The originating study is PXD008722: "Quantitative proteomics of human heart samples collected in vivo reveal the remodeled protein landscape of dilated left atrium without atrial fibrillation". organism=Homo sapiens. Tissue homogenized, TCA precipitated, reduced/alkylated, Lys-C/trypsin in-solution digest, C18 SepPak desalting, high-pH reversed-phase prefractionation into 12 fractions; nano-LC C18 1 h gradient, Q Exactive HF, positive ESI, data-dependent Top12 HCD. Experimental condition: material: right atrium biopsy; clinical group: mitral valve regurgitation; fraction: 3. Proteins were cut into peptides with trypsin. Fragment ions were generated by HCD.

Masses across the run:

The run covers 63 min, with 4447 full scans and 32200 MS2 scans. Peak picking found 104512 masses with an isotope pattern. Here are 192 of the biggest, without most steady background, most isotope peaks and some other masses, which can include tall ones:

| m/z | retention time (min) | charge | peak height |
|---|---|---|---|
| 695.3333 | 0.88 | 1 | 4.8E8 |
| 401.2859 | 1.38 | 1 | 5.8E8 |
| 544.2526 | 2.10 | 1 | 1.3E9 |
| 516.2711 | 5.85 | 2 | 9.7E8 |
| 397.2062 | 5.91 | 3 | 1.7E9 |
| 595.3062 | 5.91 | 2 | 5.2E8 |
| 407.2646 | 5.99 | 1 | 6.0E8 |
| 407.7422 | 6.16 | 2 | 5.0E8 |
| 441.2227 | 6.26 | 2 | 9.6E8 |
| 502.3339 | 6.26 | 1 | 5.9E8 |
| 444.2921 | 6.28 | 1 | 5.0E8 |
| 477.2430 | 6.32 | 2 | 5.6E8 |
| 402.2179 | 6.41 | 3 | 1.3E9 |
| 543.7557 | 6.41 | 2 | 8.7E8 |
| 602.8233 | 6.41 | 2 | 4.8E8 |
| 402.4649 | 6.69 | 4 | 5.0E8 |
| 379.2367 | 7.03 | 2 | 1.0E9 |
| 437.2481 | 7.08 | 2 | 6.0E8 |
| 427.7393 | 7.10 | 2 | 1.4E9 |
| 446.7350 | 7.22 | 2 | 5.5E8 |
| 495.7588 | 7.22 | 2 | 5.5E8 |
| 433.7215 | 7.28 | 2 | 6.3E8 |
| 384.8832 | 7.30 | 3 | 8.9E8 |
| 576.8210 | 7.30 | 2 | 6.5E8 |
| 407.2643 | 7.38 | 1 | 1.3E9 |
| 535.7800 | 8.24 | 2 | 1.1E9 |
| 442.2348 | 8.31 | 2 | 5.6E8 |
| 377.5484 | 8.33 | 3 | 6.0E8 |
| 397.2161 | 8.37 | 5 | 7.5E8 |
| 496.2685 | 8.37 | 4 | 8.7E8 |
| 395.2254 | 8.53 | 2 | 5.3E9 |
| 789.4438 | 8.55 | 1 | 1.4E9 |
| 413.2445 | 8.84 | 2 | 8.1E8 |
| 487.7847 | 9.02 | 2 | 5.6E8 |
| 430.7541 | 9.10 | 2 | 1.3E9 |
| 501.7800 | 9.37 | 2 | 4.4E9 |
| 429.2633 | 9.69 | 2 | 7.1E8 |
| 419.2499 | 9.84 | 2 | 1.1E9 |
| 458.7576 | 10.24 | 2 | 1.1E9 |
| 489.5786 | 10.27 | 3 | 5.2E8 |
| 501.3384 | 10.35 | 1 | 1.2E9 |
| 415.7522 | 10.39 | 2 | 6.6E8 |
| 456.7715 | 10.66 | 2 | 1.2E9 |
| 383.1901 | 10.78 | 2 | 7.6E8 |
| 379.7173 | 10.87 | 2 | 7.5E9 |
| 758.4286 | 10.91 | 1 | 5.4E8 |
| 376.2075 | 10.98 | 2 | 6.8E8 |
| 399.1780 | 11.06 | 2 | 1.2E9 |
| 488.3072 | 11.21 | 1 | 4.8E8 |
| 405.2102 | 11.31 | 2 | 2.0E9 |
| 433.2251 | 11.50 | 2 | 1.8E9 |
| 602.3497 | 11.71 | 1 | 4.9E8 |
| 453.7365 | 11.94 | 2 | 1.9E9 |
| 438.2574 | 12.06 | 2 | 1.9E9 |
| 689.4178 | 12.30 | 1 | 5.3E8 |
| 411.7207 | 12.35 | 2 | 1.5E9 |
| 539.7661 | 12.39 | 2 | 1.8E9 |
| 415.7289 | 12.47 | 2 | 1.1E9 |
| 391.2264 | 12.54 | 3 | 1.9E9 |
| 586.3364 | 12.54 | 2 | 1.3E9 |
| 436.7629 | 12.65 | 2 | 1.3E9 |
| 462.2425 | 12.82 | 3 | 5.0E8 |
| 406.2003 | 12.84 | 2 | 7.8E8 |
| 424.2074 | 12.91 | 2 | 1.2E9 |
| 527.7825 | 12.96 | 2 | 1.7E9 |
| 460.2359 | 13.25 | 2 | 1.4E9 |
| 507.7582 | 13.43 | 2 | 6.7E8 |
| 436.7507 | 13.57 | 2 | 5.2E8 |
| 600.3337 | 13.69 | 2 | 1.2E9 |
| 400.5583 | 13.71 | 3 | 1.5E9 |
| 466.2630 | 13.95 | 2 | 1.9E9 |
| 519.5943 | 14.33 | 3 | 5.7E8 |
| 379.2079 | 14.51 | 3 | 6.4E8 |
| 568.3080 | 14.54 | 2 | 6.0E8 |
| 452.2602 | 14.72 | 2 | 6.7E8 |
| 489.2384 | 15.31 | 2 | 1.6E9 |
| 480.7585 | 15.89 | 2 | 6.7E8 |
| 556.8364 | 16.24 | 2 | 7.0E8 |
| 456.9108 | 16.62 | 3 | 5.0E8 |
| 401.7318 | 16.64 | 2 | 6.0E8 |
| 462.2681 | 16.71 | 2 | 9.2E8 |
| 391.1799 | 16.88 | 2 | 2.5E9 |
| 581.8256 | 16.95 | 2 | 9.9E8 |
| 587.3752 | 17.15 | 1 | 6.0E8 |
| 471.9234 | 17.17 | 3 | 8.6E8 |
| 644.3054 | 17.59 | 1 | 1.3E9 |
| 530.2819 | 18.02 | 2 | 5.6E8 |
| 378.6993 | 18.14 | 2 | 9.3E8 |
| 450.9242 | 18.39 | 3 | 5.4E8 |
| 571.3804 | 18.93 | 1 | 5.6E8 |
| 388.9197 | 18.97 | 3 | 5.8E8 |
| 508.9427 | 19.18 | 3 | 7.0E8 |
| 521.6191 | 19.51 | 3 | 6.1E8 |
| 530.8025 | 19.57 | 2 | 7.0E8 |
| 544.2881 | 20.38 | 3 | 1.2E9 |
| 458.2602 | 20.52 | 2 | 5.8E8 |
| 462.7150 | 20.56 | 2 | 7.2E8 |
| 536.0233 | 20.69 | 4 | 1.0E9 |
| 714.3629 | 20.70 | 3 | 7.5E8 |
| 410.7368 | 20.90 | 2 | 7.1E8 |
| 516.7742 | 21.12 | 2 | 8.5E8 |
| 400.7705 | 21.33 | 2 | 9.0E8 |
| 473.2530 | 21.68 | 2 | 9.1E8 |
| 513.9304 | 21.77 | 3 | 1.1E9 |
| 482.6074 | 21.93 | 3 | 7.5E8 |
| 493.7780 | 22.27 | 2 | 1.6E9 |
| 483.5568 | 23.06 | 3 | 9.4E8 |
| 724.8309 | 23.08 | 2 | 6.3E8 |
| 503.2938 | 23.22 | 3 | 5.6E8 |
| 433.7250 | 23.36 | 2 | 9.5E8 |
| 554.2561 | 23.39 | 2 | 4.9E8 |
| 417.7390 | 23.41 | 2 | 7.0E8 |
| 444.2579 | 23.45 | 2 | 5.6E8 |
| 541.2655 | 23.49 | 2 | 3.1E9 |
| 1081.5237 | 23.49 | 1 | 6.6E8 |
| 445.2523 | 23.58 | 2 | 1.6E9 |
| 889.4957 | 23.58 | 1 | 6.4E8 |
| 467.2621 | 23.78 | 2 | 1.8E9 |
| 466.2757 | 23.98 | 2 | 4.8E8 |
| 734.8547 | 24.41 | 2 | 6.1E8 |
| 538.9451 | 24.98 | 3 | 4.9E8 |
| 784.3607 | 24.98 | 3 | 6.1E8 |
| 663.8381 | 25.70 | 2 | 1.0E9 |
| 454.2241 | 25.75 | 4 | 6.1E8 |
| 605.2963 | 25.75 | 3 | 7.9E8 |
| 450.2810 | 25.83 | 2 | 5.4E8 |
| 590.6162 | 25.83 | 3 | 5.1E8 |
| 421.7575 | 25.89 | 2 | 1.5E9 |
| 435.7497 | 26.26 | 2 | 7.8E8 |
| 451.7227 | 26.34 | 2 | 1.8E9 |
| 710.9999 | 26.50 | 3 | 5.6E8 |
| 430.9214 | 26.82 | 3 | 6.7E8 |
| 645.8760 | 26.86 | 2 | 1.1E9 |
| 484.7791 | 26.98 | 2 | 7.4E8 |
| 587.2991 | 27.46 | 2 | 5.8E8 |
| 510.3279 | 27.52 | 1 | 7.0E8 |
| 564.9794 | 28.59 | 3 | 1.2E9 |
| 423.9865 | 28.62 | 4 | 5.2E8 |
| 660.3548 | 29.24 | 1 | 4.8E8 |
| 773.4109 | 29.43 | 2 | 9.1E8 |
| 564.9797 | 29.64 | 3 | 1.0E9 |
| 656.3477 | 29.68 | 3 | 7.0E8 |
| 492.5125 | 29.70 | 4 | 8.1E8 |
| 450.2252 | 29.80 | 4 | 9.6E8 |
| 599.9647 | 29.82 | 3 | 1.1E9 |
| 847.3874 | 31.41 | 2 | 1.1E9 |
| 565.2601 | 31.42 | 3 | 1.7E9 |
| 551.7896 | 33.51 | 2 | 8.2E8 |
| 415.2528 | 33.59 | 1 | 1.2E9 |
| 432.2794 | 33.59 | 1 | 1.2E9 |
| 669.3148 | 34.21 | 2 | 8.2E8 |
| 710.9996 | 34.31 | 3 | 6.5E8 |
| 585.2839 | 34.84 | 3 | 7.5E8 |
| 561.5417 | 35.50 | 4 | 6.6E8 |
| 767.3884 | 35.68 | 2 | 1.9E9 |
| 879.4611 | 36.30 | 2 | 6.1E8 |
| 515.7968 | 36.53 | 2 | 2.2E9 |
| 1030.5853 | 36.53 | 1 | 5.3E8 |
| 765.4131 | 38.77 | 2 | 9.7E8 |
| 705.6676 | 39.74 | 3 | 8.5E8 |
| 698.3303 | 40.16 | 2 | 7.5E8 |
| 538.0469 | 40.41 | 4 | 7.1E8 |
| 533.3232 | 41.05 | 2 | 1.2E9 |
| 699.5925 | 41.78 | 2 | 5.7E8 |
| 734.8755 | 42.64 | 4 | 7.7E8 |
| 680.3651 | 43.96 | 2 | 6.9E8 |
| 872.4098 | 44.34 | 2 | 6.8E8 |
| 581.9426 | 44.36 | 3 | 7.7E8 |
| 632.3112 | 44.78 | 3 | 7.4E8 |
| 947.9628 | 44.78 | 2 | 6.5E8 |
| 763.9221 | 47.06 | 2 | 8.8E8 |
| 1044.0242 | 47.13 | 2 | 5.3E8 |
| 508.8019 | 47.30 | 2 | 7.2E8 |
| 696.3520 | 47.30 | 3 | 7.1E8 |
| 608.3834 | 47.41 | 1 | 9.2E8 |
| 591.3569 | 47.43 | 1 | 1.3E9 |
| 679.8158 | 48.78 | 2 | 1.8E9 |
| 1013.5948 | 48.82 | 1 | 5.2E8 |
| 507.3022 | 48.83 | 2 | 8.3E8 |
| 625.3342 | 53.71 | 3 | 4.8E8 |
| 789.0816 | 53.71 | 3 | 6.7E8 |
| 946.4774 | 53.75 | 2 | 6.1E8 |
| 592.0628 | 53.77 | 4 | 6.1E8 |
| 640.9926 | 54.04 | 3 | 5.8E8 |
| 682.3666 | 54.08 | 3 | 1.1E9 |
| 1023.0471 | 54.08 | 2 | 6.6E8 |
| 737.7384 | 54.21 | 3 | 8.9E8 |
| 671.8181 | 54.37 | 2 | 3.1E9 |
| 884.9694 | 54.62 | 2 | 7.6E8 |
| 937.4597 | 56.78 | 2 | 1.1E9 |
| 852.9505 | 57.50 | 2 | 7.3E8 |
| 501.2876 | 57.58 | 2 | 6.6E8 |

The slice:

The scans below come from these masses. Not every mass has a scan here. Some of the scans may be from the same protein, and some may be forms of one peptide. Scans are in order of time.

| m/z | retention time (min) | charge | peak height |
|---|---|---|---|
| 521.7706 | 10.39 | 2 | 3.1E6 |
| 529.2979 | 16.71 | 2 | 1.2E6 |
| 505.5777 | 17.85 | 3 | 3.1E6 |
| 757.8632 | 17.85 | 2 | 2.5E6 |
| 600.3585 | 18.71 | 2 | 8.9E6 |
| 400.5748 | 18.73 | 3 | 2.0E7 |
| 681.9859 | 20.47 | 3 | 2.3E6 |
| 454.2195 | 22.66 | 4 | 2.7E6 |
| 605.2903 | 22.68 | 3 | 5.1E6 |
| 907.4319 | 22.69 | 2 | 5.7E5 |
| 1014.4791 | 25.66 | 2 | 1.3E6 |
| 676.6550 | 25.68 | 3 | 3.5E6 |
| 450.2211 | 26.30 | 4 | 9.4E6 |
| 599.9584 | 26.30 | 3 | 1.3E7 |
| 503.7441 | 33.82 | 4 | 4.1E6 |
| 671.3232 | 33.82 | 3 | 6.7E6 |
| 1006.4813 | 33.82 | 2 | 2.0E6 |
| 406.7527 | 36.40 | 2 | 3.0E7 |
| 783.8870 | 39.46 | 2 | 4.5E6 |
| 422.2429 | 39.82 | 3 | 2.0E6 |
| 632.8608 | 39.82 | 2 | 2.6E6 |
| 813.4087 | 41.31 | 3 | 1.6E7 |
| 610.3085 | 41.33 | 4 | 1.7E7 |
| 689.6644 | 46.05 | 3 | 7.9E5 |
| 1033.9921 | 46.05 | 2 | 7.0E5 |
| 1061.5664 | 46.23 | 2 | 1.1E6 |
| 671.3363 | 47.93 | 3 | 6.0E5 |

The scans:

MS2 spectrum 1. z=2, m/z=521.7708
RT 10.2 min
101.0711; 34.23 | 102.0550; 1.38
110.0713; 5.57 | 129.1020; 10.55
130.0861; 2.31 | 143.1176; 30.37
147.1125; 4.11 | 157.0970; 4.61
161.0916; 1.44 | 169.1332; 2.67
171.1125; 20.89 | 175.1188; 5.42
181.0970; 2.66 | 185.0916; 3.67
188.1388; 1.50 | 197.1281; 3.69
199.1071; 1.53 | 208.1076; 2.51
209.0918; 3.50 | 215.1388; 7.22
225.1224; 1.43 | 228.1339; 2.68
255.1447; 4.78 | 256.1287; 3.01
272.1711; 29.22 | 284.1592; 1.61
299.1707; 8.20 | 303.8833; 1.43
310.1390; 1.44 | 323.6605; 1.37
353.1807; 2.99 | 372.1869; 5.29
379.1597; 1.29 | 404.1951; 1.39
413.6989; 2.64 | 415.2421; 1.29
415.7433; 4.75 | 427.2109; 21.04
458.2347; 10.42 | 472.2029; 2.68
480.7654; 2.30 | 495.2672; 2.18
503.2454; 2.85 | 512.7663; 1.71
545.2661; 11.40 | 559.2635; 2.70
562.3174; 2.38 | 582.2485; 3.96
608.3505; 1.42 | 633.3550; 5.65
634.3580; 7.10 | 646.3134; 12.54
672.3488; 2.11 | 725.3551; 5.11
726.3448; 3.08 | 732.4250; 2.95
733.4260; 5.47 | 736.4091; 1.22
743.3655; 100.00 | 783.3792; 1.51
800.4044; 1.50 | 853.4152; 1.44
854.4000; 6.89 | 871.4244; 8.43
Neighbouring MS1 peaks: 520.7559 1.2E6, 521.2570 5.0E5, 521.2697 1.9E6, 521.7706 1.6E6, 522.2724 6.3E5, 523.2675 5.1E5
Assignments: 147.11 = y1 | 559.26 = y4 | 672.35 = y5 | 800.40 = y6 | 129.10 = y1-H2O | 130.09 = y1-NH3 | 404.20 = y3-H2O | 495.27 = y4-CH4SO | 608.35 = y5-CH4SO | 736.41 = y6-CH4SO | 783.38 = y6-NH3 | 225.12 = b2-H2O | 353.18 = b3-H2O | 102.06 = a1 | 215.14 = a2 | 512.77 = precursor-H2O 2+ | 101.07 = immonium Q | 110.07 = immonium H
Call: EIQLHQM[+15.9949]K (confidence 0.90)
Apparently also in the isolation window: AVQPTSGEPR (2+), giving 171.11 = b2 | 175.12 = y1 | 272.17 = y2 | 299.17 = b3 | 458.23 = y4 | 545.27 = y5 | 646.31 = y6 | 743.37 = y7 | 871.42 = y8

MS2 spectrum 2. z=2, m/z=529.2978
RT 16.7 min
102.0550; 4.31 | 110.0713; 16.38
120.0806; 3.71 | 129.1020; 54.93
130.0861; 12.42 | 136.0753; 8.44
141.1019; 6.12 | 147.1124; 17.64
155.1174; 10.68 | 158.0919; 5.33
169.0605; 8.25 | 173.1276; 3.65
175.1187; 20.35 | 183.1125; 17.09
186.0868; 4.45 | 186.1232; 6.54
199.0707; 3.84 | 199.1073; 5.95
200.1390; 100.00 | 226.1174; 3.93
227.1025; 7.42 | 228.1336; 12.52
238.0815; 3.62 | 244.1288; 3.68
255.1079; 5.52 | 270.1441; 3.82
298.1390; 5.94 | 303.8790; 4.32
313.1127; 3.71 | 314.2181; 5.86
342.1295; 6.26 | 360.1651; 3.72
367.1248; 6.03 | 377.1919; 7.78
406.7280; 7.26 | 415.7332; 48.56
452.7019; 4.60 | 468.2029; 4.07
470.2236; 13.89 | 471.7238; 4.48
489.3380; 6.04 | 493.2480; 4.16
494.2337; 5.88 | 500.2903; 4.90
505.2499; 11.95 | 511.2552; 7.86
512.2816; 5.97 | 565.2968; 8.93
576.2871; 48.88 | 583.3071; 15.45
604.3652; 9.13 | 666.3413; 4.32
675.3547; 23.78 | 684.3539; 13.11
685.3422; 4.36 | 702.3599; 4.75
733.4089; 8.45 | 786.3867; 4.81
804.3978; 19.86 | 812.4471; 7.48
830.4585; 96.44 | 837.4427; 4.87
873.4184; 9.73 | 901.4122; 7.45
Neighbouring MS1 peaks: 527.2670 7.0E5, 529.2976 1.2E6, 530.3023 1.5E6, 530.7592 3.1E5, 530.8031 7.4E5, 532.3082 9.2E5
Assignments: 147.11 = y1 | 489.34 = y4 | 604.37 = y5 | 733.41 = y6 | 830.46 = y7 | 415.73 = y7 2+ | 228.13 = b2 | 129.10 = y1-H2O | 130.09 = y1-NH3 | 812.45 = y7-H2O | 406.73 = y7-H2O 2+ | 200.14 = a2 | 342.13 = int. PED | 470.22 = int. PEDK | 583.31 = int. PEDKL | 684.35 = int. PEDKLT | 102.06 = immonium E
Call: NLPEDKLTK (confidence 0.99)

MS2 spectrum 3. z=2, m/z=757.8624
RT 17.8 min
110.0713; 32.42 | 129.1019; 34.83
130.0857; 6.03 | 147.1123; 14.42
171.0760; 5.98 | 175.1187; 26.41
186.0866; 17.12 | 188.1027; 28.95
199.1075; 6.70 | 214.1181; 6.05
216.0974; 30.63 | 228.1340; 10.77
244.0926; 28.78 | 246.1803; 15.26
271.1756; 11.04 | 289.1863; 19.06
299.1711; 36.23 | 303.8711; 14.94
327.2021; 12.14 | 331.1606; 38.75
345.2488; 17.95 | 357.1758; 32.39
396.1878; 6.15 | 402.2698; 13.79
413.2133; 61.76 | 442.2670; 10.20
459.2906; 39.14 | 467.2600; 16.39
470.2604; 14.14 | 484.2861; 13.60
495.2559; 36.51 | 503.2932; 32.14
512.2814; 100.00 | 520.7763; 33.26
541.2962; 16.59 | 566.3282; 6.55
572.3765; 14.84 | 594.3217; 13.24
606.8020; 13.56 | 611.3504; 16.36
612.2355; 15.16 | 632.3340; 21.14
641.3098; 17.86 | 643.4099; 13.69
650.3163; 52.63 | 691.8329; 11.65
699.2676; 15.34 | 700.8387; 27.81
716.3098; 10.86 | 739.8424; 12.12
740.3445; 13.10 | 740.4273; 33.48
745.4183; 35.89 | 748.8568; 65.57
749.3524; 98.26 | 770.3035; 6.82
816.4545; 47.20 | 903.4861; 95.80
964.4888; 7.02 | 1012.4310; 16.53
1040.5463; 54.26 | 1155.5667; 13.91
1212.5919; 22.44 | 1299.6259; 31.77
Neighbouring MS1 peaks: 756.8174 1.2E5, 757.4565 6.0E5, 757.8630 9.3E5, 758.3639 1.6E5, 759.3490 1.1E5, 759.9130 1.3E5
Assignments: 175.12 = y1 | 503.29 = y4 | 632.33 = y5 | 745.42 = y6 | 816.45 = y7 | 903.49 = y8 | 1040.55 = y9 | 520.78 = y9 2+ | 1155.57 = y10 | 1212.59 = y11 | 606.80 = y11 2+ | 1299.63 = y12 | 650.32 = y12 2+ | 700.84 = y13 2+ | 216.10 = b2 | 612.24 = b6 | 699.27 = b7 | 770.30 = b8 | 1012.43 = b10 | 271.18 = y2-NH3 | 641.31 = y12-H2O 2+ | 691.83 = y13-H2O 2+ | 188.10 = a2 | 748.86 = precursor-H2O 2+ | 749.35 = precursor-NH3 2+ | 110.07 = immonium H
Call: NTSGDHSALESQIR (confidence 0.99)

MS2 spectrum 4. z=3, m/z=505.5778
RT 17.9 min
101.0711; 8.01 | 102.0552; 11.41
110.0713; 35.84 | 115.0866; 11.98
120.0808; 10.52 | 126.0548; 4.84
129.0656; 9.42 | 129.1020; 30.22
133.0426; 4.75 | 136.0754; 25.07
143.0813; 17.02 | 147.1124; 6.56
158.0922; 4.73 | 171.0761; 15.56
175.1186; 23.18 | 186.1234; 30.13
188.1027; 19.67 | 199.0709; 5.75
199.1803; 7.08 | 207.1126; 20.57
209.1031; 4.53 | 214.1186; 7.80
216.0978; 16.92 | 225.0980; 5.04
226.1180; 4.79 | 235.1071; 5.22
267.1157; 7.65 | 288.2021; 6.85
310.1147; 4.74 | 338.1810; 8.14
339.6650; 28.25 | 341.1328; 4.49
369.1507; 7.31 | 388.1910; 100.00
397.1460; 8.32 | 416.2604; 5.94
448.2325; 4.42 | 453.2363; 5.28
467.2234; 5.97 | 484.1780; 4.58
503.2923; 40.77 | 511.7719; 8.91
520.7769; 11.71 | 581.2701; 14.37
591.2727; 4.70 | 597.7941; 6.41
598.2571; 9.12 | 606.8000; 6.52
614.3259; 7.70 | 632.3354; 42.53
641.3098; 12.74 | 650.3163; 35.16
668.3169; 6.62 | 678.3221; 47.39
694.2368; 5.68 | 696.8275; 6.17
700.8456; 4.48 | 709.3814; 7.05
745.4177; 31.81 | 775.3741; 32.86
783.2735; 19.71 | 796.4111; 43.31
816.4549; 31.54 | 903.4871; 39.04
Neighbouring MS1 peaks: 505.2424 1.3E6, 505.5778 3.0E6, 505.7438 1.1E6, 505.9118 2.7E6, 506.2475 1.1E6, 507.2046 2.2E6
Same neutral mass as scan 3, at another charge and at about the same time. The peaks in common include scan 3's y5, y6, y7, y8, y9 2+, y11 2+, y12 2+ and y13 2+.
Assignments: 175.12 = y1 | 288.20 = y2 | 416.26 = y3 | 503.29 = y4 | 632.34 = y5 | 745.42 = y6 | 816.45 = y7 | 903.49 = y8 | 520.78 = y9 2+ | 606.80 = y11 2+ | 650.32 = y12 2+ | 700.85 = y13 2+ | 216.10 = b2 | 158.09 = y1-NH3 | 614.33 = y5-H2O | 511.77 = y9-H2O 2+ | 597.79 = y11-H2O 2+ | 641.31 = y12-H2O 2+ | 199.07 = b2-NH3 | 341.13 = b7-H2O 2+ | 188.10 = a2 | 310.11 = int. GDH | 397.15 = int. SGDH | 101.07 = immonium Q | 102.06 = immonium E | 110.07 = immonium H
Call: NTSGDHSALESQIR (confidence 0.99)

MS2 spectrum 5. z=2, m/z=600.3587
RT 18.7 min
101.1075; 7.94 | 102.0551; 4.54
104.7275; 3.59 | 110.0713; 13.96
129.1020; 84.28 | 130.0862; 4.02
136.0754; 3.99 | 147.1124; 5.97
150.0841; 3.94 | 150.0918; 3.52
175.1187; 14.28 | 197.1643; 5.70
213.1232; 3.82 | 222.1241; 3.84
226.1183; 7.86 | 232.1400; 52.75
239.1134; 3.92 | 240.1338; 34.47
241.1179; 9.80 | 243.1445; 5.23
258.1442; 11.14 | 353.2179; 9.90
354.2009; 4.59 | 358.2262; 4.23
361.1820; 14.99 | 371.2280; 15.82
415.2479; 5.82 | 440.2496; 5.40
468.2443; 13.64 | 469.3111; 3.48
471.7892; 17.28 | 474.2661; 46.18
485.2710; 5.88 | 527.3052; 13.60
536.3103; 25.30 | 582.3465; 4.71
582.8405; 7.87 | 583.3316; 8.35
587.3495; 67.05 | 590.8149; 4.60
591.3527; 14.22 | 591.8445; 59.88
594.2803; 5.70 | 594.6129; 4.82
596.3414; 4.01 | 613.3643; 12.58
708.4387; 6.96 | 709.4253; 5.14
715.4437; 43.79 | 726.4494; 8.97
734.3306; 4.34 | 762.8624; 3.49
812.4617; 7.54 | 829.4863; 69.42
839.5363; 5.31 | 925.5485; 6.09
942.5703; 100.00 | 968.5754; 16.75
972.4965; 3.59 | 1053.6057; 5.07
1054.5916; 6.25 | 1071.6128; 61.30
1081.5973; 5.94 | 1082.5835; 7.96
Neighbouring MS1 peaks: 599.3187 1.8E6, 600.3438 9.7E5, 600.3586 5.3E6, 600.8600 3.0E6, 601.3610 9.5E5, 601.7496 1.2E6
Assignments: 175.12 = y1 | 232.14 = y2 | 361.18 = y3 | 474.27 = y4 | 587.35 = y5 | 715.44 = y6 | 358.23 = y6 2+ | 829.49 = y7 | 415.25 = y7 2+ | 942.57 = y8 | 471.79 = y8 2+ | 1071.61 = y9 | 536.31 = y9 2+ | 258.14 = b2 | 371.23 = b3 | 485.27 = b4 | 613.36 = b5 | 726.45 = b6 | 839.54 = b7 | 968.58 = b8 | 812.46 = y7-NH3 | 925.55 = y8-NH3 | 1053.61 = y9-H2O | 1054.59 = y9-NH3 | 527.31 = y9-H2O 2+ | 240.13 = b2-H2O | 241.12 = b2-NH3 | 353.22 = b3-H2O | 354.20 = b3-NH3 | 468.24 = b4-NH3 | 596.34 = b5-NH3 | 708.44 = b6-H2O | 709.43 = b6-NH3 | 101.11 = a1 | 591.35 = precursor-H2O 2+ | 591.84 = precursor-NH3 2+ | 243.14 = int. NK | 469.31 = int. LNKI | 102.06 = immonium E
Call: KELNKILEGR (confidence 0.99)

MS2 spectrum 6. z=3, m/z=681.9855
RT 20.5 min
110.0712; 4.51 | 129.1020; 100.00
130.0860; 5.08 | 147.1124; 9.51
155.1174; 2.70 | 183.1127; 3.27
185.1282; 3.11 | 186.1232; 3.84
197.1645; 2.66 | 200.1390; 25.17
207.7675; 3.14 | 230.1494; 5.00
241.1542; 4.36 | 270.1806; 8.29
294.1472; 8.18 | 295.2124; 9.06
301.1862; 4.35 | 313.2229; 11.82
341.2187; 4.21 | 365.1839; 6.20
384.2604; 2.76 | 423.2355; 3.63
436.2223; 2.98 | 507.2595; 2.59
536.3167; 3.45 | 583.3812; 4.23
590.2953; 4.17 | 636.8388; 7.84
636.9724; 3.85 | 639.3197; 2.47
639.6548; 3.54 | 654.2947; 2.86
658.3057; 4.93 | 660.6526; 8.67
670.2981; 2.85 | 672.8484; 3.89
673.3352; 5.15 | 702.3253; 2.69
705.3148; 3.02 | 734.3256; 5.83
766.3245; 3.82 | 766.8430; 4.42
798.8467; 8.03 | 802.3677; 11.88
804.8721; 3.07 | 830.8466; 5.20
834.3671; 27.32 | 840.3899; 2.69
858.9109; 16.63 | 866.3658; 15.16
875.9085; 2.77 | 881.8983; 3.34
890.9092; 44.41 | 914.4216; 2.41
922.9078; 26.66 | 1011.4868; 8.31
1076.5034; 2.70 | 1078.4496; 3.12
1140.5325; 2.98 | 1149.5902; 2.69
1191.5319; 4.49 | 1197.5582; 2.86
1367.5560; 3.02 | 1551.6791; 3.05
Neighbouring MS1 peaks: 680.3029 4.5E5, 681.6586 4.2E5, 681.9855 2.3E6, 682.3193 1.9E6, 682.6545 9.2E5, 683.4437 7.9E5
Assignments: 147.11 = y1 | 294.15 = y2 | 365.18 = y3 | 436.22 = y4 | 507.26 = y5 | 654.29 = y6 | 766.32 = y13 2+ | 830.85 = y14 2+ | 866.37 = y15 2+ | 922.91 = y16 2+ | 658.31 = y17 3+ | 200.14 = b2 | 313.22 = b3 | 384.26 = b4 | 804.87 = b14 2+ | 840.39 = b15 2+ | 875.91 = b16 2+ | 129.10 = y1-H2O | 130.09 = y1-NH3 | 230.15 = y2-CH4SO | 301.19 = y3-CH4SO | 590.30 = y6-CH4SO | 734.33 = y13-CH4SO 2+ | 798.85 = y14-CH4SO 2+ | 834.37 = y15-CH4SO 2+ | 890.91 = y16-CH4SO 2+ | 183.11 = b2-NH3 | 295.21 = b3-H2O | 660.65 = precursor-CH4SO 3+
Call: AKLAEQAERYDDM[+15.9949]AAAM[+15.9949]K (confidence 0.99)

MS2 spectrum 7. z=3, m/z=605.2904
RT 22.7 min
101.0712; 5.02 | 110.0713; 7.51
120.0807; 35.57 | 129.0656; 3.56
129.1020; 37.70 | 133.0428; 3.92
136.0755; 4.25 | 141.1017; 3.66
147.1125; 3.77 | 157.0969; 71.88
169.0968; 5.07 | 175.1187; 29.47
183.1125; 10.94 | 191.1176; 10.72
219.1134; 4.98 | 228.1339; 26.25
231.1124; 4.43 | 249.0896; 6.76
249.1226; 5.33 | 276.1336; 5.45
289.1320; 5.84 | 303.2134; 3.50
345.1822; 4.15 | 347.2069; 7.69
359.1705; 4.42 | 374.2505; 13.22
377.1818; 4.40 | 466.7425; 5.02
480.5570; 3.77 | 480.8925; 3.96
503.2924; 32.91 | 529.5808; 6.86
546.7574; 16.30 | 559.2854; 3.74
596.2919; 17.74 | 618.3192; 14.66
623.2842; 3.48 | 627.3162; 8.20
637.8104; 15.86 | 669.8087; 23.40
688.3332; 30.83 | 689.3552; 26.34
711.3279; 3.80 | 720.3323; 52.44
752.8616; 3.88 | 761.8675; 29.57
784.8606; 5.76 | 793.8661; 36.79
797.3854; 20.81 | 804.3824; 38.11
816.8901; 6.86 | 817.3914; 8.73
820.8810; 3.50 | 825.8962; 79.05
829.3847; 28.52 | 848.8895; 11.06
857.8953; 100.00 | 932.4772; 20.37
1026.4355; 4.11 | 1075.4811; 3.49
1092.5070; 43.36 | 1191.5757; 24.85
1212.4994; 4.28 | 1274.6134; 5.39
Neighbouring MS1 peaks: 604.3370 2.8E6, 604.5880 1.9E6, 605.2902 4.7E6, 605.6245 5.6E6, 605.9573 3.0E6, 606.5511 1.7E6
Assignments: 175.12 = y1 | 303.21 = y2 | 374.25 = y3 | 503.29 = y4 | 618.32 = y5 | 689.36 = y6 | 345.18 = y6 2+ | 804.38 = y7 | 932.48 = y8 | 466.74 = y8 2+ | 1092.51 = y9 | 546.76 = y9 2+ | 1191.58 = y10 | 596.29 = y10 2+ | 669.81 = y11 2+ | 720.33 = y12 2+ | 793.87 = y13 2+ | 529.58 = y13 3+ | 829.38 = y14 2+ | 857.90 = y15 2+ | 157.10 = b2 | 228.13 = b3 | 623.28 = b6 | 1075.48 = y9-NH3 | 1274.61 = y11-CH4SO | 637.81 = y11-CH4SO 2+ | 688.33 = y12-CH4SO 2+ | 711.33 = y12-H2O 2+ | 761.87 = y13-CH4SO 2+ | 784.86 = y13-H2O 2+ | 797.39 = y14-CH4SO 2+ | 825.90 = y15-CH4SO 2+ | 848.89 = y15-H2O 2+ | 559.29 = b6-CH4SO | 129.10 = a2 | 101.07 = int. GA-CO | 129.07 = int. GA | 191.12 = int. AF-CO | 219.11 = int. AF | 231.11 = int. FT-H2O | 249.09 = int. TM[+15.9949] | 249.12 = int. FT | 276.13 = int. GAF | 289.13 = int. C[+57.0215]K | 377.18 = int. GAFT | 120.08 = immonium F | 133.04 = immonium C(cam)
Call: VGAFTM[+15.9949]VC[+57.0215]KDADEAKR (confidence 0.99)

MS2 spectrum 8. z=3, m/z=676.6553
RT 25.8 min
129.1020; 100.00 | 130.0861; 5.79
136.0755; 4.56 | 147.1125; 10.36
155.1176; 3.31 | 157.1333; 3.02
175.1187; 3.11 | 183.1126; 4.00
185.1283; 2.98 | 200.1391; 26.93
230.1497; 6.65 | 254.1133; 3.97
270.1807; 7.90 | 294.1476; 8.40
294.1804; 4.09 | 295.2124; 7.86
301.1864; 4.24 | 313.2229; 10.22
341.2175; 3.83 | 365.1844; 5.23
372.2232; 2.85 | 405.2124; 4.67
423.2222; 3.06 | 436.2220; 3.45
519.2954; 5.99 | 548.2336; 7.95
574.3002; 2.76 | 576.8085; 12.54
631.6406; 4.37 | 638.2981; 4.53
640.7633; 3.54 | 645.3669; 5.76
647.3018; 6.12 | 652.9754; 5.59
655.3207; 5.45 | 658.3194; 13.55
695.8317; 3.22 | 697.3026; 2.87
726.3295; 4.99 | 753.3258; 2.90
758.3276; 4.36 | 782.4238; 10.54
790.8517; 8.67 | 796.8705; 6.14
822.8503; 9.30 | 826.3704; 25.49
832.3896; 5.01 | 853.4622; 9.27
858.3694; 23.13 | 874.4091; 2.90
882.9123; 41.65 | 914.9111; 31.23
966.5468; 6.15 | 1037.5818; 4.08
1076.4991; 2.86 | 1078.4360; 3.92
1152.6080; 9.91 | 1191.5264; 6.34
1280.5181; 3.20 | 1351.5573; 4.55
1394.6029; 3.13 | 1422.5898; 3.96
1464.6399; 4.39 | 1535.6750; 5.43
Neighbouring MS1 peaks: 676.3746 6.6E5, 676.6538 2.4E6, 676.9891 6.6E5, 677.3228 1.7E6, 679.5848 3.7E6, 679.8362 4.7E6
Compared with scan 6, the neutral mass is about 15.99 Da lighter. Shared peaks include that scan's b2, b3, y1, y2, y3 and y4. Shifted by that mass, divided by the ion's charge: scan 6's b14 2+ to 796.87, b15 2+ to 832.39, y6 to 638.30, y13 2+ to 758.33, y14 2+ to 822.85.
Assignments: 147.11 = y1 | 294.15 = y2 | 365.18 = y3 | 436.22 = y4 | 638.30 = y6 | 753.33 = y7 | 758.33 = y13 2+ | 822.85 = y14 2+ | 858.37 = y15 2+ | 914.91 = y16 2+ | 652.98 = y17 3+ | 200.14 = b2 | 313.22 = b3 | 695.83 = b12 2+ | 796.87 = b14 2+ | 832.39 = b15 2+ | 129.10 = y1-H2O | 130.09 = y1-NH3 | 230.15 = y2-CH4SO | 301.19 = y3-CH4SO | 372.22 = y4-CH4SO | 574.30 = y6-CH4SO | 726.33 = y13-CH4SO 2+ | 790.85 = y14-CH4SO 2+ | 826.37 = y15-CH4SO 2+ | 882.91 = y16-CH4SO 2+ | 183.11 = b2-NH3 | 295.21 = b3-H2O | 655.32 = precursor-CH4SO 3+ | 136.08 = immonium Y
Call: AKLAEQAERYDDMAAAM[+15.9949]K (confidence 0.99)

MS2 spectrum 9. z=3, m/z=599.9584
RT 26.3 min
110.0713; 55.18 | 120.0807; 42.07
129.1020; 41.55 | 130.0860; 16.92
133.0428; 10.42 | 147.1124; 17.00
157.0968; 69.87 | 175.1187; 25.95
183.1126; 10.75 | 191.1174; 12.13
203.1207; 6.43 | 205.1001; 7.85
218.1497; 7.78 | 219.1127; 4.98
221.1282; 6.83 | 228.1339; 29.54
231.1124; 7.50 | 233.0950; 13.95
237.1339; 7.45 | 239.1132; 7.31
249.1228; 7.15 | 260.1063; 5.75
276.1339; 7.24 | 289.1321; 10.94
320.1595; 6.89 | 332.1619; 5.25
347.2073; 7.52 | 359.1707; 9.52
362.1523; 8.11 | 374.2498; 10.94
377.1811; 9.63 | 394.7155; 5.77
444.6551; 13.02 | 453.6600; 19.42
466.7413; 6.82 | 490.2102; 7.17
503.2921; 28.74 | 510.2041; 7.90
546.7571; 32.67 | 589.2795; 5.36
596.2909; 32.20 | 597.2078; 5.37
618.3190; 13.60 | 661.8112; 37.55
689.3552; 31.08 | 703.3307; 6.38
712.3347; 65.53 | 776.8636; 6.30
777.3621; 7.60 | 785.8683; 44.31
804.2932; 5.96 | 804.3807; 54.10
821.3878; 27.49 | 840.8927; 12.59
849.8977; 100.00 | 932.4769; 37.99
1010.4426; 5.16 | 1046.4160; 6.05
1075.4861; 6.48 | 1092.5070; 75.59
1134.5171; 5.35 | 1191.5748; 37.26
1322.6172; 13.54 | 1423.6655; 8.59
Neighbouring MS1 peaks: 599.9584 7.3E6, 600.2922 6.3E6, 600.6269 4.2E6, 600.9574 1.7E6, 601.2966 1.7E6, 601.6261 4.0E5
Against scan 7, this peptide measures about 16.00 Da lighter. The peaks in common include scan 7's y6, y7, y8, y8 2+, y9, y9 2+, y10 and y10 2+. Shifted by that mass, divided by the ion's charge: that scan's y11 2+ to 661.81, y12 2+ to 712.33, y13 2+ to 785.87, y14 2+ to 821.39, y15 2+ to 849.90.
Assignments: 175.12 = y1 | 374.25 = y3 | 503.29 = y4 | 618.32 = y5 | 689.36 = y6 | 804.38 = y7 | 932.48 = y8 | 466.74 = y8 2+ | 1092.51 = y9 | 546.76 = y9 2+ | 1191.57 = y10 | 596.29 = y10 2+ | 1322.62 = y11 | 661.81 = y11 2+ | 1423.67 = y12 | 712.33 = y12 2+ | 785.87 = y13 2+ | 821.39 = y14 2+ | 849.90 = y15 2+ | 157.10 = b2 | 228.13 = b3 | 1075.49 = y9-NH3 | 703.33 = y12-H2O 2+ | 776.86 = y13-H2O 2+ | 777.36 = y13-NH3 2+ | 840.89 = y15-H2O 2+ | 589.28 = b6-H2O | 129.10 = a2 | 191.12 = int. AF-CO | 205.10 = int. TM-CO | 219.11 = int. AF | 221.13 = int. FT-CO | 231.11 = int. FT-H2O | 233.10 = int. TM | 249.12 = int. FT | 260.11 = int. VC[+57.0215] | 276.13 = int. GAF | 289.13 = int. C[+57.0215]K | 320.16 = int. AFT | 332.16 = int. TMV | 377.18 = int. GAFT | 120.08 = immonium F | 133.04 = immonium C(cam)
Call: VGAFTMVC[+57.0215]KDADEAKR (confidence 0.99)

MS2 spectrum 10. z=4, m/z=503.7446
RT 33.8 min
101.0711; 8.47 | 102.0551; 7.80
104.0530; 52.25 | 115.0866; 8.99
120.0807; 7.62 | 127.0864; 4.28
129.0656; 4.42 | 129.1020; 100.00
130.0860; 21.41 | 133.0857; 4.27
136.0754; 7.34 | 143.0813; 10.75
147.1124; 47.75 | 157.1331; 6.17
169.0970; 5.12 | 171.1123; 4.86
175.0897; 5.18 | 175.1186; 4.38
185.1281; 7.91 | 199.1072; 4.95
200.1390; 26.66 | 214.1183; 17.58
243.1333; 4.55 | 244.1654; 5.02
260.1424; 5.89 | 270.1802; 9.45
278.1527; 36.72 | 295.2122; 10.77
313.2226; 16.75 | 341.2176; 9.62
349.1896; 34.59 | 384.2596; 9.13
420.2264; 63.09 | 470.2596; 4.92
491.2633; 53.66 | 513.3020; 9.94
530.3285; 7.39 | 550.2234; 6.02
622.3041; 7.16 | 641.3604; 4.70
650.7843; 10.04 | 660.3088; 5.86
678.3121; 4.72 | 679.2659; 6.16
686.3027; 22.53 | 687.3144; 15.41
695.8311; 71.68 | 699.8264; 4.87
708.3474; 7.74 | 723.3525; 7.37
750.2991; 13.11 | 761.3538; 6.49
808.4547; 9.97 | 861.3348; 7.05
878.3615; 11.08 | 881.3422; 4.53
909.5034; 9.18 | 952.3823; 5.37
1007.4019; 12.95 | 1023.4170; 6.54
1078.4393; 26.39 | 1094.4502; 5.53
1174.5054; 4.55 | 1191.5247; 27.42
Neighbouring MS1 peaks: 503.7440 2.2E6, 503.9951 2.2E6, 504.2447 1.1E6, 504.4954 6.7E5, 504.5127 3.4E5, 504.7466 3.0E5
Against scan 8, the neutral mass is about 15.99 Da lighter. The peaks in common include scan 8's b2, b3, b12 2+ and y1. Shifted by that mass: scan 8's y2 to 278.15, y3 to 349.19, y4 to 420.23, y6 to 622.30.
Assignments: 147.11 = y1 | 278.15 = y2 | 349.19 = y3 | 420.23 = y4 | 491.26 = y5 | 622.30 = y6 | 650.78 = y11 2+ | 686.30 = y12 2+ | 200.14 = b2 | 313.22 = b3 | 384.26 = b4 | 513.30 = b5 | 641.36 = b6 | 695.83 = b12 2+ | 761.35 = b13 2+ | 129.10 = y1-H2O | 130.09 = y1-NH3 | 260.14 = y2-H2O | 295.21 = b3-H2O | 687.31 = b12-NH3 2+ | 115.09 = int. AA-CO | 143.08 = int. AA | 157.13 = int. LA-CO | 185.13 = int. LA | 214.12 = int. AAA | 550.22 = int. RYDD | 101.07 = immonium Q | 102.06 = immonium E | 104.05 = immonium M | 136.08 = immonium Y
Call: AKLAEQAERYDDMAAAMK (confidence 0.99)

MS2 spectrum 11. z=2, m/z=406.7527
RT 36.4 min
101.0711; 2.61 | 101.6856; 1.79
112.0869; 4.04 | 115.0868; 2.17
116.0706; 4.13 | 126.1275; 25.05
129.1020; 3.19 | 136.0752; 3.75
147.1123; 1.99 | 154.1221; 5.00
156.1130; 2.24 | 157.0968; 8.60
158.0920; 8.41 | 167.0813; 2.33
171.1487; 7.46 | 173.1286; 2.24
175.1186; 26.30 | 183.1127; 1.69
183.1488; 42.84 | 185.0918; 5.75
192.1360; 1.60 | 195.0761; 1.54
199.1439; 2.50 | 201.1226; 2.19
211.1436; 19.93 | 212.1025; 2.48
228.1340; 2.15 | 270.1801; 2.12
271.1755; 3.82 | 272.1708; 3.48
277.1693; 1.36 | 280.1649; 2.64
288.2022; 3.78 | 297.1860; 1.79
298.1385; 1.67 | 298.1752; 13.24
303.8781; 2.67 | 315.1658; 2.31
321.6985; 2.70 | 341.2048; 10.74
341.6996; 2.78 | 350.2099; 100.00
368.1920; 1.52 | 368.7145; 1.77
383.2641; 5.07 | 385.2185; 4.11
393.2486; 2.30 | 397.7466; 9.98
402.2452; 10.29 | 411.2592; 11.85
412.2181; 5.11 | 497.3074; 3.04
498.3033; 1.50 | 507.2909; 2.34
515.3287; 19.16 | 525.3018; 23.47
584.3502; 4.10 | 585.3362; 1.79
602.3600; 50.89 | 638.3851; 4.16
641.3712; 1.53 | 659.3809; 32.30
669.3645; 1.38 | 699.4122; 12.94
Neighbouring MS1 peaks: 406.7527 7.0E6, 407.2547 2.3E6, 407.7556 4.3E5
Assignments: 175.12 = y1 | 288.20 = y2 | 402.25 = y3 | 515.33 = y4 | 602.36 = y5 | 699.41 = y6 | 350.21 = y6 2+ | 211.14 = b2 | 298.18 = b3 | 411.26 = b4 | 525.30 = b5 | 638.39 = b6 | 158.09 = y1-NH3 | 271.18 = y2-NH3 | 385.22 = y3-NH3 | 498.30 = y4-NH3 | 584.35 = y5-H2O | 585.34 = y5-NH3 | 341.20 = y6-H2O 2+ | 341.70 = y6-NH3 2+ | 280.16 = b3-H2O | 393.25 = b4-H2O | 507.29 = b5-H2O | 183.15 = a2 | 270.18 = a3 | 383.26 = a4 | 497.31 = a5 | 397.75 = precursor-H2O 2+ | 157.10 = int. PS-CO | 167.08 = int. PS-H2O | 173.13 = int. SI-CO | 183.11 = int. SI-H2O | 185.09 = int. PS | 201.12 = int. SI | 228.13 = int. IN | 315.17 = int. SIN | 412.22 = int. PSIN | 112.09 = immonium R-NH3
Call: IPSINIR (confidence 0.65); IPISNIR (confidence 0.10); something else (confidence 0.25)

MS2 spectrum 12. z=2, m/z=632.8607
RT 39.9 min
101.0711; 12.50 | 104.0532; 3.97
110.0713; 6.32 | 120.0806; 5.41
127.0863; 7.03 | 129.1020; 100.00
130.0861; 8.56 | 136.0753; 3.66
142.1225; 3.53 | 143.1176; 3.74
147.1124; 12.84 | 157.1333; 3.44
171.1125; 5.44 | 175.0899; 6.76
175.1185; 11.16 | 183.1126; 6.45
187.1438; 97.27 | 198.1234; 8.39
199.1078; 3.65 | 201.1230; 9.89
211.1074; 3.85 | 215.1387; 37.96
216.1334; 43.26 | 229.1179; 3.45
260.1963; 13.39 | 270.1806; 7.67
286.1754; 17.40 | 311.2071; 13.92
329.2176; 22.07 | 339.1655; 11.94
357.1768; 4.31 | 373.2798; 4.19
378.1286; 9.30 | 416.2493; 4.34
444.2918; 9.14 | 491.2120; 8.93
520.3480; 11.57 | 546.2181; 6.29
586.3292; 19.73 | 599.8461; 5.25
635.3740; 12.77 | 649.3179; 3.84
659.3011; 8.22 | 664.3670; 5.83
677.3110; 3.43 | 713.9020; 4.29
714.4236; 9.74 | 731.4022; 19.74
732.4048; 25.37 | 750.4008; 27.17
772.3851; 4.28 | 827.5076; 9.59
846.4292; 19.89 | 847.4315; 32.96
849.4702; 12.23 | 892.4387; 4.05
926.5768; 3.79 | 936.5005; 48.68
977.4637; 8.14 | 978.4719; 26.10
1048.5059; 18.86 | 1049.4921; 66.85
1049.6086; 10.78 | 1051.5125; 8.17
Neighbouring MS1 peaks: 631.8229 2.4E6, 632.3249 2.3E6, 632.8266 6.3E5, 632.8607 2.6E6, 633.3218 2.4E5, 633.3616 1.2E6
Assignments: 147.11 = y1 | 260.20 = y2 | 373.28 = y3 | 520.35 = y4 | 635.37 = y5 | 750.40 = y6 | 849.47 = y7 | 936.50 = y8 | 216.13 = b2 | 329.22 = b3 | 416.25 = b4 | 892.44 = b8 | 129.10 = y1-H2O | 130.09 = y1-NH3 | 198.12 = b2-H2O | 199.11 = b2-NH3 | 311.21 = b3-H2O | 378.13 = int. N[+0.9840]DF | 491.21 = int. N[+0.9840]DFI | 120.08 = immonium F
Call: SKISVN[+0.9840]DFIIK (confidence 0.99)

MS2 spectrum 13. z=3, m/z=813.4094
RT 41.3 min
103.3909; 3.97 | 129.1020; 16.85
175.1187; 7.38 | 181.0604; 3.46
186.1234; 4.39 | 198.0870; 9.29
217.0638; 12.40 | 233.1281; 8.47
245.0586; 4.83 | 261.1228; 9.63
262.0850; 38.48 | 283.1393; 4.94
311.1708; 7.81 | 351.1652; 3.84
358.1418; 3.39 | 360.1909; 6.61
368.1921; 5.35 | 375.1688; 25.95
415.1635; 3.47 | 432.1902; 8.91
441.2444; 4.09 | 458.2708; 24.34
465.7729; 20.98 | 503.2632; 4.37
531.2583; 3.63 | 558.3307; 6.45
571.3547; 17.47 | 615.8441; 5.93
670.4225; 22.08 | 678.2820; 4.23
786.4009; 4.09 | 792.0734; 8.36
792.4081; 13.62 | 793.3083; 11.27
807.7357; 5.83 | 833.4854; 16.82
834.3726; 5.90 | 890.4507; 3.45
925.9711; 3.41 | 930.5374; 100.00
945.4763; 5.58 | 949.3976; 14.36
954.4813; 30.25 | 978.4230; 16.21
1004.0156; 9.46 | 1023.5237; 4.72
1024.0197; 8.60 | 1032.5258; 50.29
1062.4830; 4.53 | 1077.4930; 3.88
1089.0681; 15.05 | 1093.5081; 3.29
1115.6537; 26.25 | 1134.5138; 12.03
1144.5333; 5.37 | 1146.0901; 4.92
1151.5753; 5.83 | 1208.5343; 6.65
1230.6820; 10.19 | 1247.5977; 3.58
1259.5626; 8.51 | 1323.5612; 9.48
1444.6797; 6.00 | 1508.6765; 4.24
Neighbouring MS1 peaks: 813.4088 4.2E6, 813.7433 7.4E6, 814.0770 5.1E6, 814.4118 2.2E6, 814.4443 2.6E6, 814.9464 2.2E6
Assignments: 175.12 = y1 | 458.27 = y4 | 571.35 = y5 | 670.42 = y6 | 833.49 = y7 | 930.54 = y8 | 465.77 = y8 2+ | 1115.65 = y10 | 558.33 = y10 2+ | 1230.68 = y11 | 615.84 = y11 2+ | 890.45 = y15 2+ | 925.97 = y16 2+ | 954.48 = y17 2+ | 1004.02 = y18 2+ | 1032.53 = y19 2+ | 1089.07 = y20 2+ | 1146.09 = y21 2+ | 262.09 = b2 | 375.17 = b3 | 432.19 = b4 | 531.26 = b5 | 1093.51 = b10 | 1208.53 = b11 | 1323.56 = b12 | 1508.68 = b14 | 441.24 = y4-NH3 | 945.48 = y17-H2O 2+ | 1023.52 = y19-H2O 2+ | 1024.02 = y19-NH3 2+ | 198.09 = b2-CH4SO | 245.06 = b2-NH3 | 311.17 = b3-CH4SO | 358.14 = b3-NH3 | 368.19 = b4-CH4SO | 415.16 = b4-NH3 | 1144.53 = b11-CH4SO | 1259.56 = b12-CH4SO | 1444.68 = b14-CH4SO | 503.26 = a5 | 792.07 = precursor-CH4SO 3+ | 807.74 = precursor-NH3 3+ | 186.12 = int. GK | 233.13 = int. PY-CO | 261.12 = int. PY | 360.19 = int. PYV | 792.41 = precursor-CH4SO 3+ iso1
Call: M[+15.9949]NLGVGAYRDDN[+0.9840]GKPYVLPSVR (confidence 0.99)

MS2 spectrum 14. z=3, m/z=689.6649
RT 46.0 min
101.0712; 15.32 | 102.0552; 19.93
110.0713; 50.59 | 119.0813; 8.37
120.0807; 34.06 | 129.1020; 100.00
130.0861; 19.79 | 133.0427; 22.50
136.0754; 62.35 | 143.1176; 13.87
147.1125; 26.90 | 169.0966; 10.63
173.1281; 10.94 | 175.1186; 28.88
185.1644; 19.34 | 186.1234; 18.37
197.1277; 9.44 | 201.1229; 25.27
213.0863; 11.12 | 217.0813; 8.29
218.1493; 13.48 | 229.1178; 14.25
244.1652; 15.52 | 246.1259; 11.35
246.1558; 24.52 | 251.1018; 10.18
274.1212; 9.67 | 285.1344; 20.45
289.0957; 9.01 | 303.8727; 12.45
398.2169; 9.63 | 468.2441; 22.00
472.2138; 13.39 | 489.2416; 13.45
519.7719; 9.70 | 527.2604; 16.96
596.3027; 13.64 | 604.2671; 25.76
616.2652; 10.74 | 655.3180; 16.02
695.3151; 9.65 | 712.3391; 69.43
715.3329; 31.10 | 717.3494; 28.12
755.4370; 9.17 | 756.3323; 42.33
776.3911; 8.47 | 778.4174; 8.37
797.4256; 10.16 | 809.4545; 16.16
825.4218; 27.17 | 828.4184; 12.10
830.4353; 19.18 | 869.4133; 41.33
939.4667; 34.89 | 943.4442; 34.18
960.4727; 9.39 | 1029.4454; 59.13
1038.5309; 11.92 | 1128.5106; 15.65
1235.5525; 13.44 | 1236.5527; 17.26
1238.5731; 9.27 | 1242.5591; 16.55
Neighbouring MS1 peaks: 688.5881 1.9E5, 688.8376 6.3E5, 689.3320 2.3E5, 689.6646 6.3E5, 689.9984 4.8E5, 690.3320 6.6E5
Assignments: 147.11 = y1 | 218.15 = y2 | 468.24 = y4 | 596.30 = y5 | 756.33 = y6 | 869.41 = y7 | 1029.45 = y8 | 1128.51 = y9 | 1242.56 = y10 | 285.13 = b2 | 398.22 = b3 | 527.26 = b4 | 655.32 = b5 | 712.34 = b6 | 825.42 = b7 | 939.47 = b8 | 1038.53 = b9 | 519.77 = b9 2+ | 129.10 = y1-H2O | 130.09 = y1-NH3 | 201.12 = y2-NH3 | 695.32 = b6-NH3 | 797.43 = a7 | 246.13 = int. C[+57.0215]L-CO | 251.10 = int. SY | 274.12 = int. C[+57.0215]L | 289.10 = int. C[+57.0215]Q | 101.07 = immonium Q | 102.06 = immonium E | 110.07 = immonium H | 120.08 = immonium F | 133.04 = immonium C(cam) | 136.08 = immonium Y
Call: HFIEQGINVC[+57.0215]LC[+57.0215]QSYAK (confidence 0.99)
Apparently also in the isolation window: RAEDGSVIDYELIDQDAR (3+), giving 175.12 = y1 | 246.16 = y2 | 472.21 = b4 | 489.24 = y4 | 604.27 = y5 | 616.27 = b6 | 715.33 = b7 | 717.35 = y6 | 828.42 = b8 | 830.44 = y7 | 943.44 = b9 | 1235.55 = b11

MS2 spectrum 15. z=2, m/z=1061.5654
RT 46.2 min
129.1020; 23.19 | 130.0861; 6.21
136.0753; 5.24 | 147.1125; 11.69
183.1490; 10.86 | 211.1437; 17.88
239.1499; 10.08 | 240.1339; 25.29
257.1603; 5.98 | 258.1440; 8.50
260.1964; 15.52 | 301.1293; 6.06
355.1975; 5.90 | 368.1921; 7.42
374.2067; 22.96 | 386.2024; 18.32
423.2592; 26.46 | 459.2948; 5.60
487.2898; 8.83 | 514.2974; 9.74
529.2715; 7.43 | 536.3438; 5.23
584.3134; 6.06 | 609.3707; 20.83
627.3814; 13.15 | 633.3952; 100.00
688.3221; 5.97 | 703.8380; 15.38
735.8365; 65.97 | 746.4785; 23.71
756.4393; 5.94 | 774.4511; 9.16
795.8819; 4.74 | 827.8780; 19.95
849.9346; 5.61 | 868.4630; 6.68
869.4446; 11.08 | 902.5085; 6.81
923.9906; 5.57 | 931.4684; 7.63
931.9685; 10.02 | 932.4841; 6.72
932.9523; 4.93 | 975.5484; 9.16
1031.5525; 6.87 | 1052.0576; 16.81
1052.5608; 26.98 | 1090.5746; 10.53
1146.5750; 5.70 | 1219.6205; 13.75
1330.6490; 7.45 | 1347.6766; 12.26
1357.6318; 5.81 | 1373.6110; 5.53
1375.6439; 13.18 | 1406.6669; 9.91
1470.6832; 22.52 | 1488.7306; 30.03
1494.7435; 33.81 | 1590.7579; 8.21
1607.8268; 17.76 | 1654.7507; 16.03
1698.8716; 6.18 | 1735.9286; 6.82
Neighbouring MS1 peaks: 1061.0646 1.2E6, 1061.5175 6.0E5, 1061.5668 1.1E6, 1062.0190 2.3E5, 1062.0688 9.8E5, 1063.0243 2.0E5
Assignments: 147.11 = y1 | 260.20 = y2 | 423.26 = y3 | 536.34 = y4 | 633.40 = y5 | 746.48 = y6 | 975.55 = y8 | 1090.57 = y9 | 1219.62 = y10 | 1347.68 = y11 | 1494.74 = y12 | 1607.83 = y13 | 1735.93 = y14 | 868.46 = y14 2+ | 258.14 = b2 | 386.20 = b3 | 514.30 = b4 | 627.38 = b5 | 774.45 = b6 | 902.51 = b7 | 1031.55 = b8 | 1146.58 = b9 | 1375.64 = b11 | 688.32 = b11 2+ | 1488.73 = b12 | 1698.87 = b14 | 849.93 = b14 2+ | 931.47 = b15 2+ | 129.10 = y1-H2O | 130.09 = y1-NH3 | 1330.65 = y11-NH3 | 240.13 = b2-H2O | 368.19 = b3-H2O | 609.37 = b5-H2O | 756.44 = b6-H2O | 1357.63 = b11-H2O | 1052.06 = precursor-H2O 2+ | 183.15 = int. IP-CO | 211.14 = int. IP | 257.16 = int. KQ | 374.21 = int. PLY | 487.29 = int. IPLY | 136.08 = immonium Y | 931.97 = b15 2+ iso1 | 1052.56 = precursor-H2O 2+ iso1
Call: EKQKLFQEDNDIPLYLK with an M+1 precursor (confidence 0.99)

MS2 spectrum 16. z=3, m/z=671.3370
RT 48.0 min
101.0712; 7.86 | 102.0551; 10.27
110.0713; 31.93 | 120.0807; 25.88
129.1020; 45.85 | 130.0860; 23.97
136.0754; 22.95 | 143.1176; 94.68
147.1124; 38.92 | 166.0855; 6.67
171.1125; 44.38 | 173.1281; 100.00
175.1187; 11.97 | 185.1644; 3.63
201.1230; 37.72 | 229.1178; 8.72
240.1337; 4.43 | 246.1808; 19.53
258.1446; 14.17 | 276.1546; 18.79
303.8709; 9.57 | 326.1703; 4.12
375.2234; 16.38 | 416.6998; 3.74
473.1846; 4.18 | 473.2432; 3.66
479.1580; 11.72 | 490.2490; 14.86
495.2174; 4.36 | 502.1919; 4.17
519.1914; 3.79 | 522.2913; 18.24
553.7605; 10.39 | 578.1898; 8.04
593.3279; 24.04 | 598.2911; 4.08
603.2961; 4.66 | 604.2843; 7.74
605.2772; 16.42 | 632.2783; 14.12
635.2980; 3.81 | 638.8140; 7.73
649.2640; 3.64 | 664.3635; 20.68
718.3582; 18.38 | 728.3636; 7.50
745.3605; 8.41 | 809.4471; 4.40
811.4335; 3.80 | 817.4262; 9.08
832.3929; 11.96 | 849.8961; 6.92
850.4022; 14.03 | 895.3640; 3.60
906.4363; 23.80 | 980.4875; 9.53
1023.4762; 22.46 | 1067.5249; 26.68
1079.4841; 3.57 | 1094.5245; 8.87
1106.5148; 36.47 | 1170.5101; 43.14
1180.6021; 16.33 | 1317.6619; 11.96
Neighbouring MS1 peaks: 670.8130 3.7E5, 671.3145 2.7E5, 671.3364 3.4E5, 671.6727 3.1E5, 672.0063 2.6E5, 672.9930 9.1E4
Assignments: 147.11 = y1 | 246.18 = y2 | 490.25 = y4 | 605.28 = y5 | 718.36 = y6 | 817.43 = y7 | 980.49 = y8 | 1067.52 = y9 | 1180.60 = y10 | 1317.66 = y11 | 849.90 = y14 2+ | 906.44 = y15 2+ | 201.12 = b2 | 832.39 = b7 | 416.70 = b7 2+ | 473.24 = b8 2+ | 598.29 = b10 2+ | 129.10 = y1-H2O | 130.09 = y1-NH3 | 638.81 = b11-H2O 2+ | 173.13 = a2 | 229.12 = int. LD | 473.18 = int. IDED | 495.22 = int. LDEH | 519.19 = int. DEHH | 102.06 = immonium E | 110.07 = immonium H | 136.08 = immonium Y | 850.40 = y14 2+ iso1
Call: SLLDEHHISYVIDEDVK (confidence 0.99)

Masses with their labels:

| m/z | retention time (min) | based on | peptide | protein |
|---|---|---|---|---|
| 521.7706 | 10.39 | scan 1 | EIQLHQM[+15.9949]K | SYNE1 |
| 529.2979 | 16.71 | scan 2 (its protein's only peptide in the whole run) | NLPEDKLTK | PRKG2 (rests on one peptide) |
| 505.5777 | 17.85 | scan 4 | NTSGDHSALESQIR | a variant or close relative of SYNE1 |
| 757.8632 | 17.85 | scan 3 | NTSGDHSALESQIR | a variant or close relative of SYNE1 |
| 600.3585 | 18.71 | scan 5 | KELNKILEGR | DLAT |
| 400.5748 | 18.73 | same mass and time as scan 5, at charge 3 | KELNKILEGR | DLAT |
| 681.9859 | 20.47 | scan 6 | AKLAEQAERYDDM[+15.9949]AAAM[+15.9949]K | YWHAB |
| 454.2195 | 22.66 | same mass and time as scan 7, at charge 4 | VGAFTM[+15.9949]VC[+57.0215]KDADEAKR | GOT2 |
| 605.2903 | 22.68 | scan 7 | VGAFTM[+15.9949]VC[+57.0215]KDADEAKR | GOT2 |
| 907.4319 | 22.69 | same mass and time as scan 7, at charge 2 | VGAFTM[+15.9949]VC[+57.0215]KDADEAKR | GOT2 |
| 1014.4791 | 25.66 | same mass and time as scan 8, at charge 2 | AKLAEQAERYDDMAAAM[+15.9949]K | YWHAB |
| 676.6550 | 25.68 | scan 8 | AKLAEQAERYDDMAAAM[+15.9949]K | YWHAB |
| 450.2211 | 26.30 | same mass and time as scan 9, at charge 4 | VGAFTMVC[+57.0215]KDADEAKR | GOT2 |
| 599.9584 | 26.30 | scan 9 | VGAFTMVC[+57.0215]KDADEAKR | GOT2 |
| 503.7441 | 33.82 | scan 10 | AKLAEQAERYDDMAAAMK | YWHAB |
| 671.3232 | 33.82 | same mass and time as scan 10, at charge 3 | AKLAEQAERYDDMAAAMK | YWHAB |
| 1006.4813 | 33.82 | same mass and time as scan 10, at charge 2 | AKLAEQAERYDDMAAAMK | YWHAB |
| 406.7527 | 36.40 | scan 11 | IPSINIR (uncertain) | - |
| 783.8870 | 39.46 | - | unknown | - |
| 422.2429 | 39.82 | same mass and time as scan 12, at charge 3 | SKISVN[+0.9840]DFIIK | DLAT |
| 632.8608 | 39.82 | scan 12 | SKISVN[+0.9840]DFIIK | DLAT |
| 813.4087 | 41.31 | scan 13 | M[+15.9949]NLGVGAYRDDN[+0.9840]GKPYVLPSVR | GOT2 |
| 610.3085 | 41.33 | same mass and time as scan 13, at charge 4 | M[+15.9949]NLGVGAYRDDN[+0.9840]GKPYVLPSVR | GOT2 |
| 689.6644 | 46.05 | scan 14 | HFIEQGINVC[+57.0215]LC[+57.0215]QSYAK | GOT2 |
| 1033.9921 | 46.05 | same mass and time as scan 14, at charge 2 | HFIEQGINVC[+57.0215]LC[+57.0215]QSYAK | GOT2 |
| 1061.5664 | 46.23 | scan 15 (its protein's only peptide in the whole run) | EKQKLFQEDNDIPLYLK with an M+1 precursor | COX7A1 (rests on one peptide) |
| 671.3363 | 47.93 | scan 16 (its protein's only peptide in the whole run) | SLLDEHHISYVIDEDVK | SPECC1L (rests on one peptide) |

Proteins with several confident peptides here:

- Scans 1, 3 and 4: 2 peptides of Nesprin-1 (SYNE1, Q8NF91) or of its close relatives.
- Scans 5 and 12: 2 peptides of Dihydrolipoyllysine-residue acetyltransferase component of pyruvate dehydrogenase complex, mitochondrial (DLAT, P10515). These scans cover residues 462-482 of its 647 residues.
- Scans 7, 9, 13 and 14: 3 peptides of Aspartate aminotransferase, mitochondrial (GOT2, P00505). These scans cover residues 60-81, 263-279 and 288-303 of its 430 residues.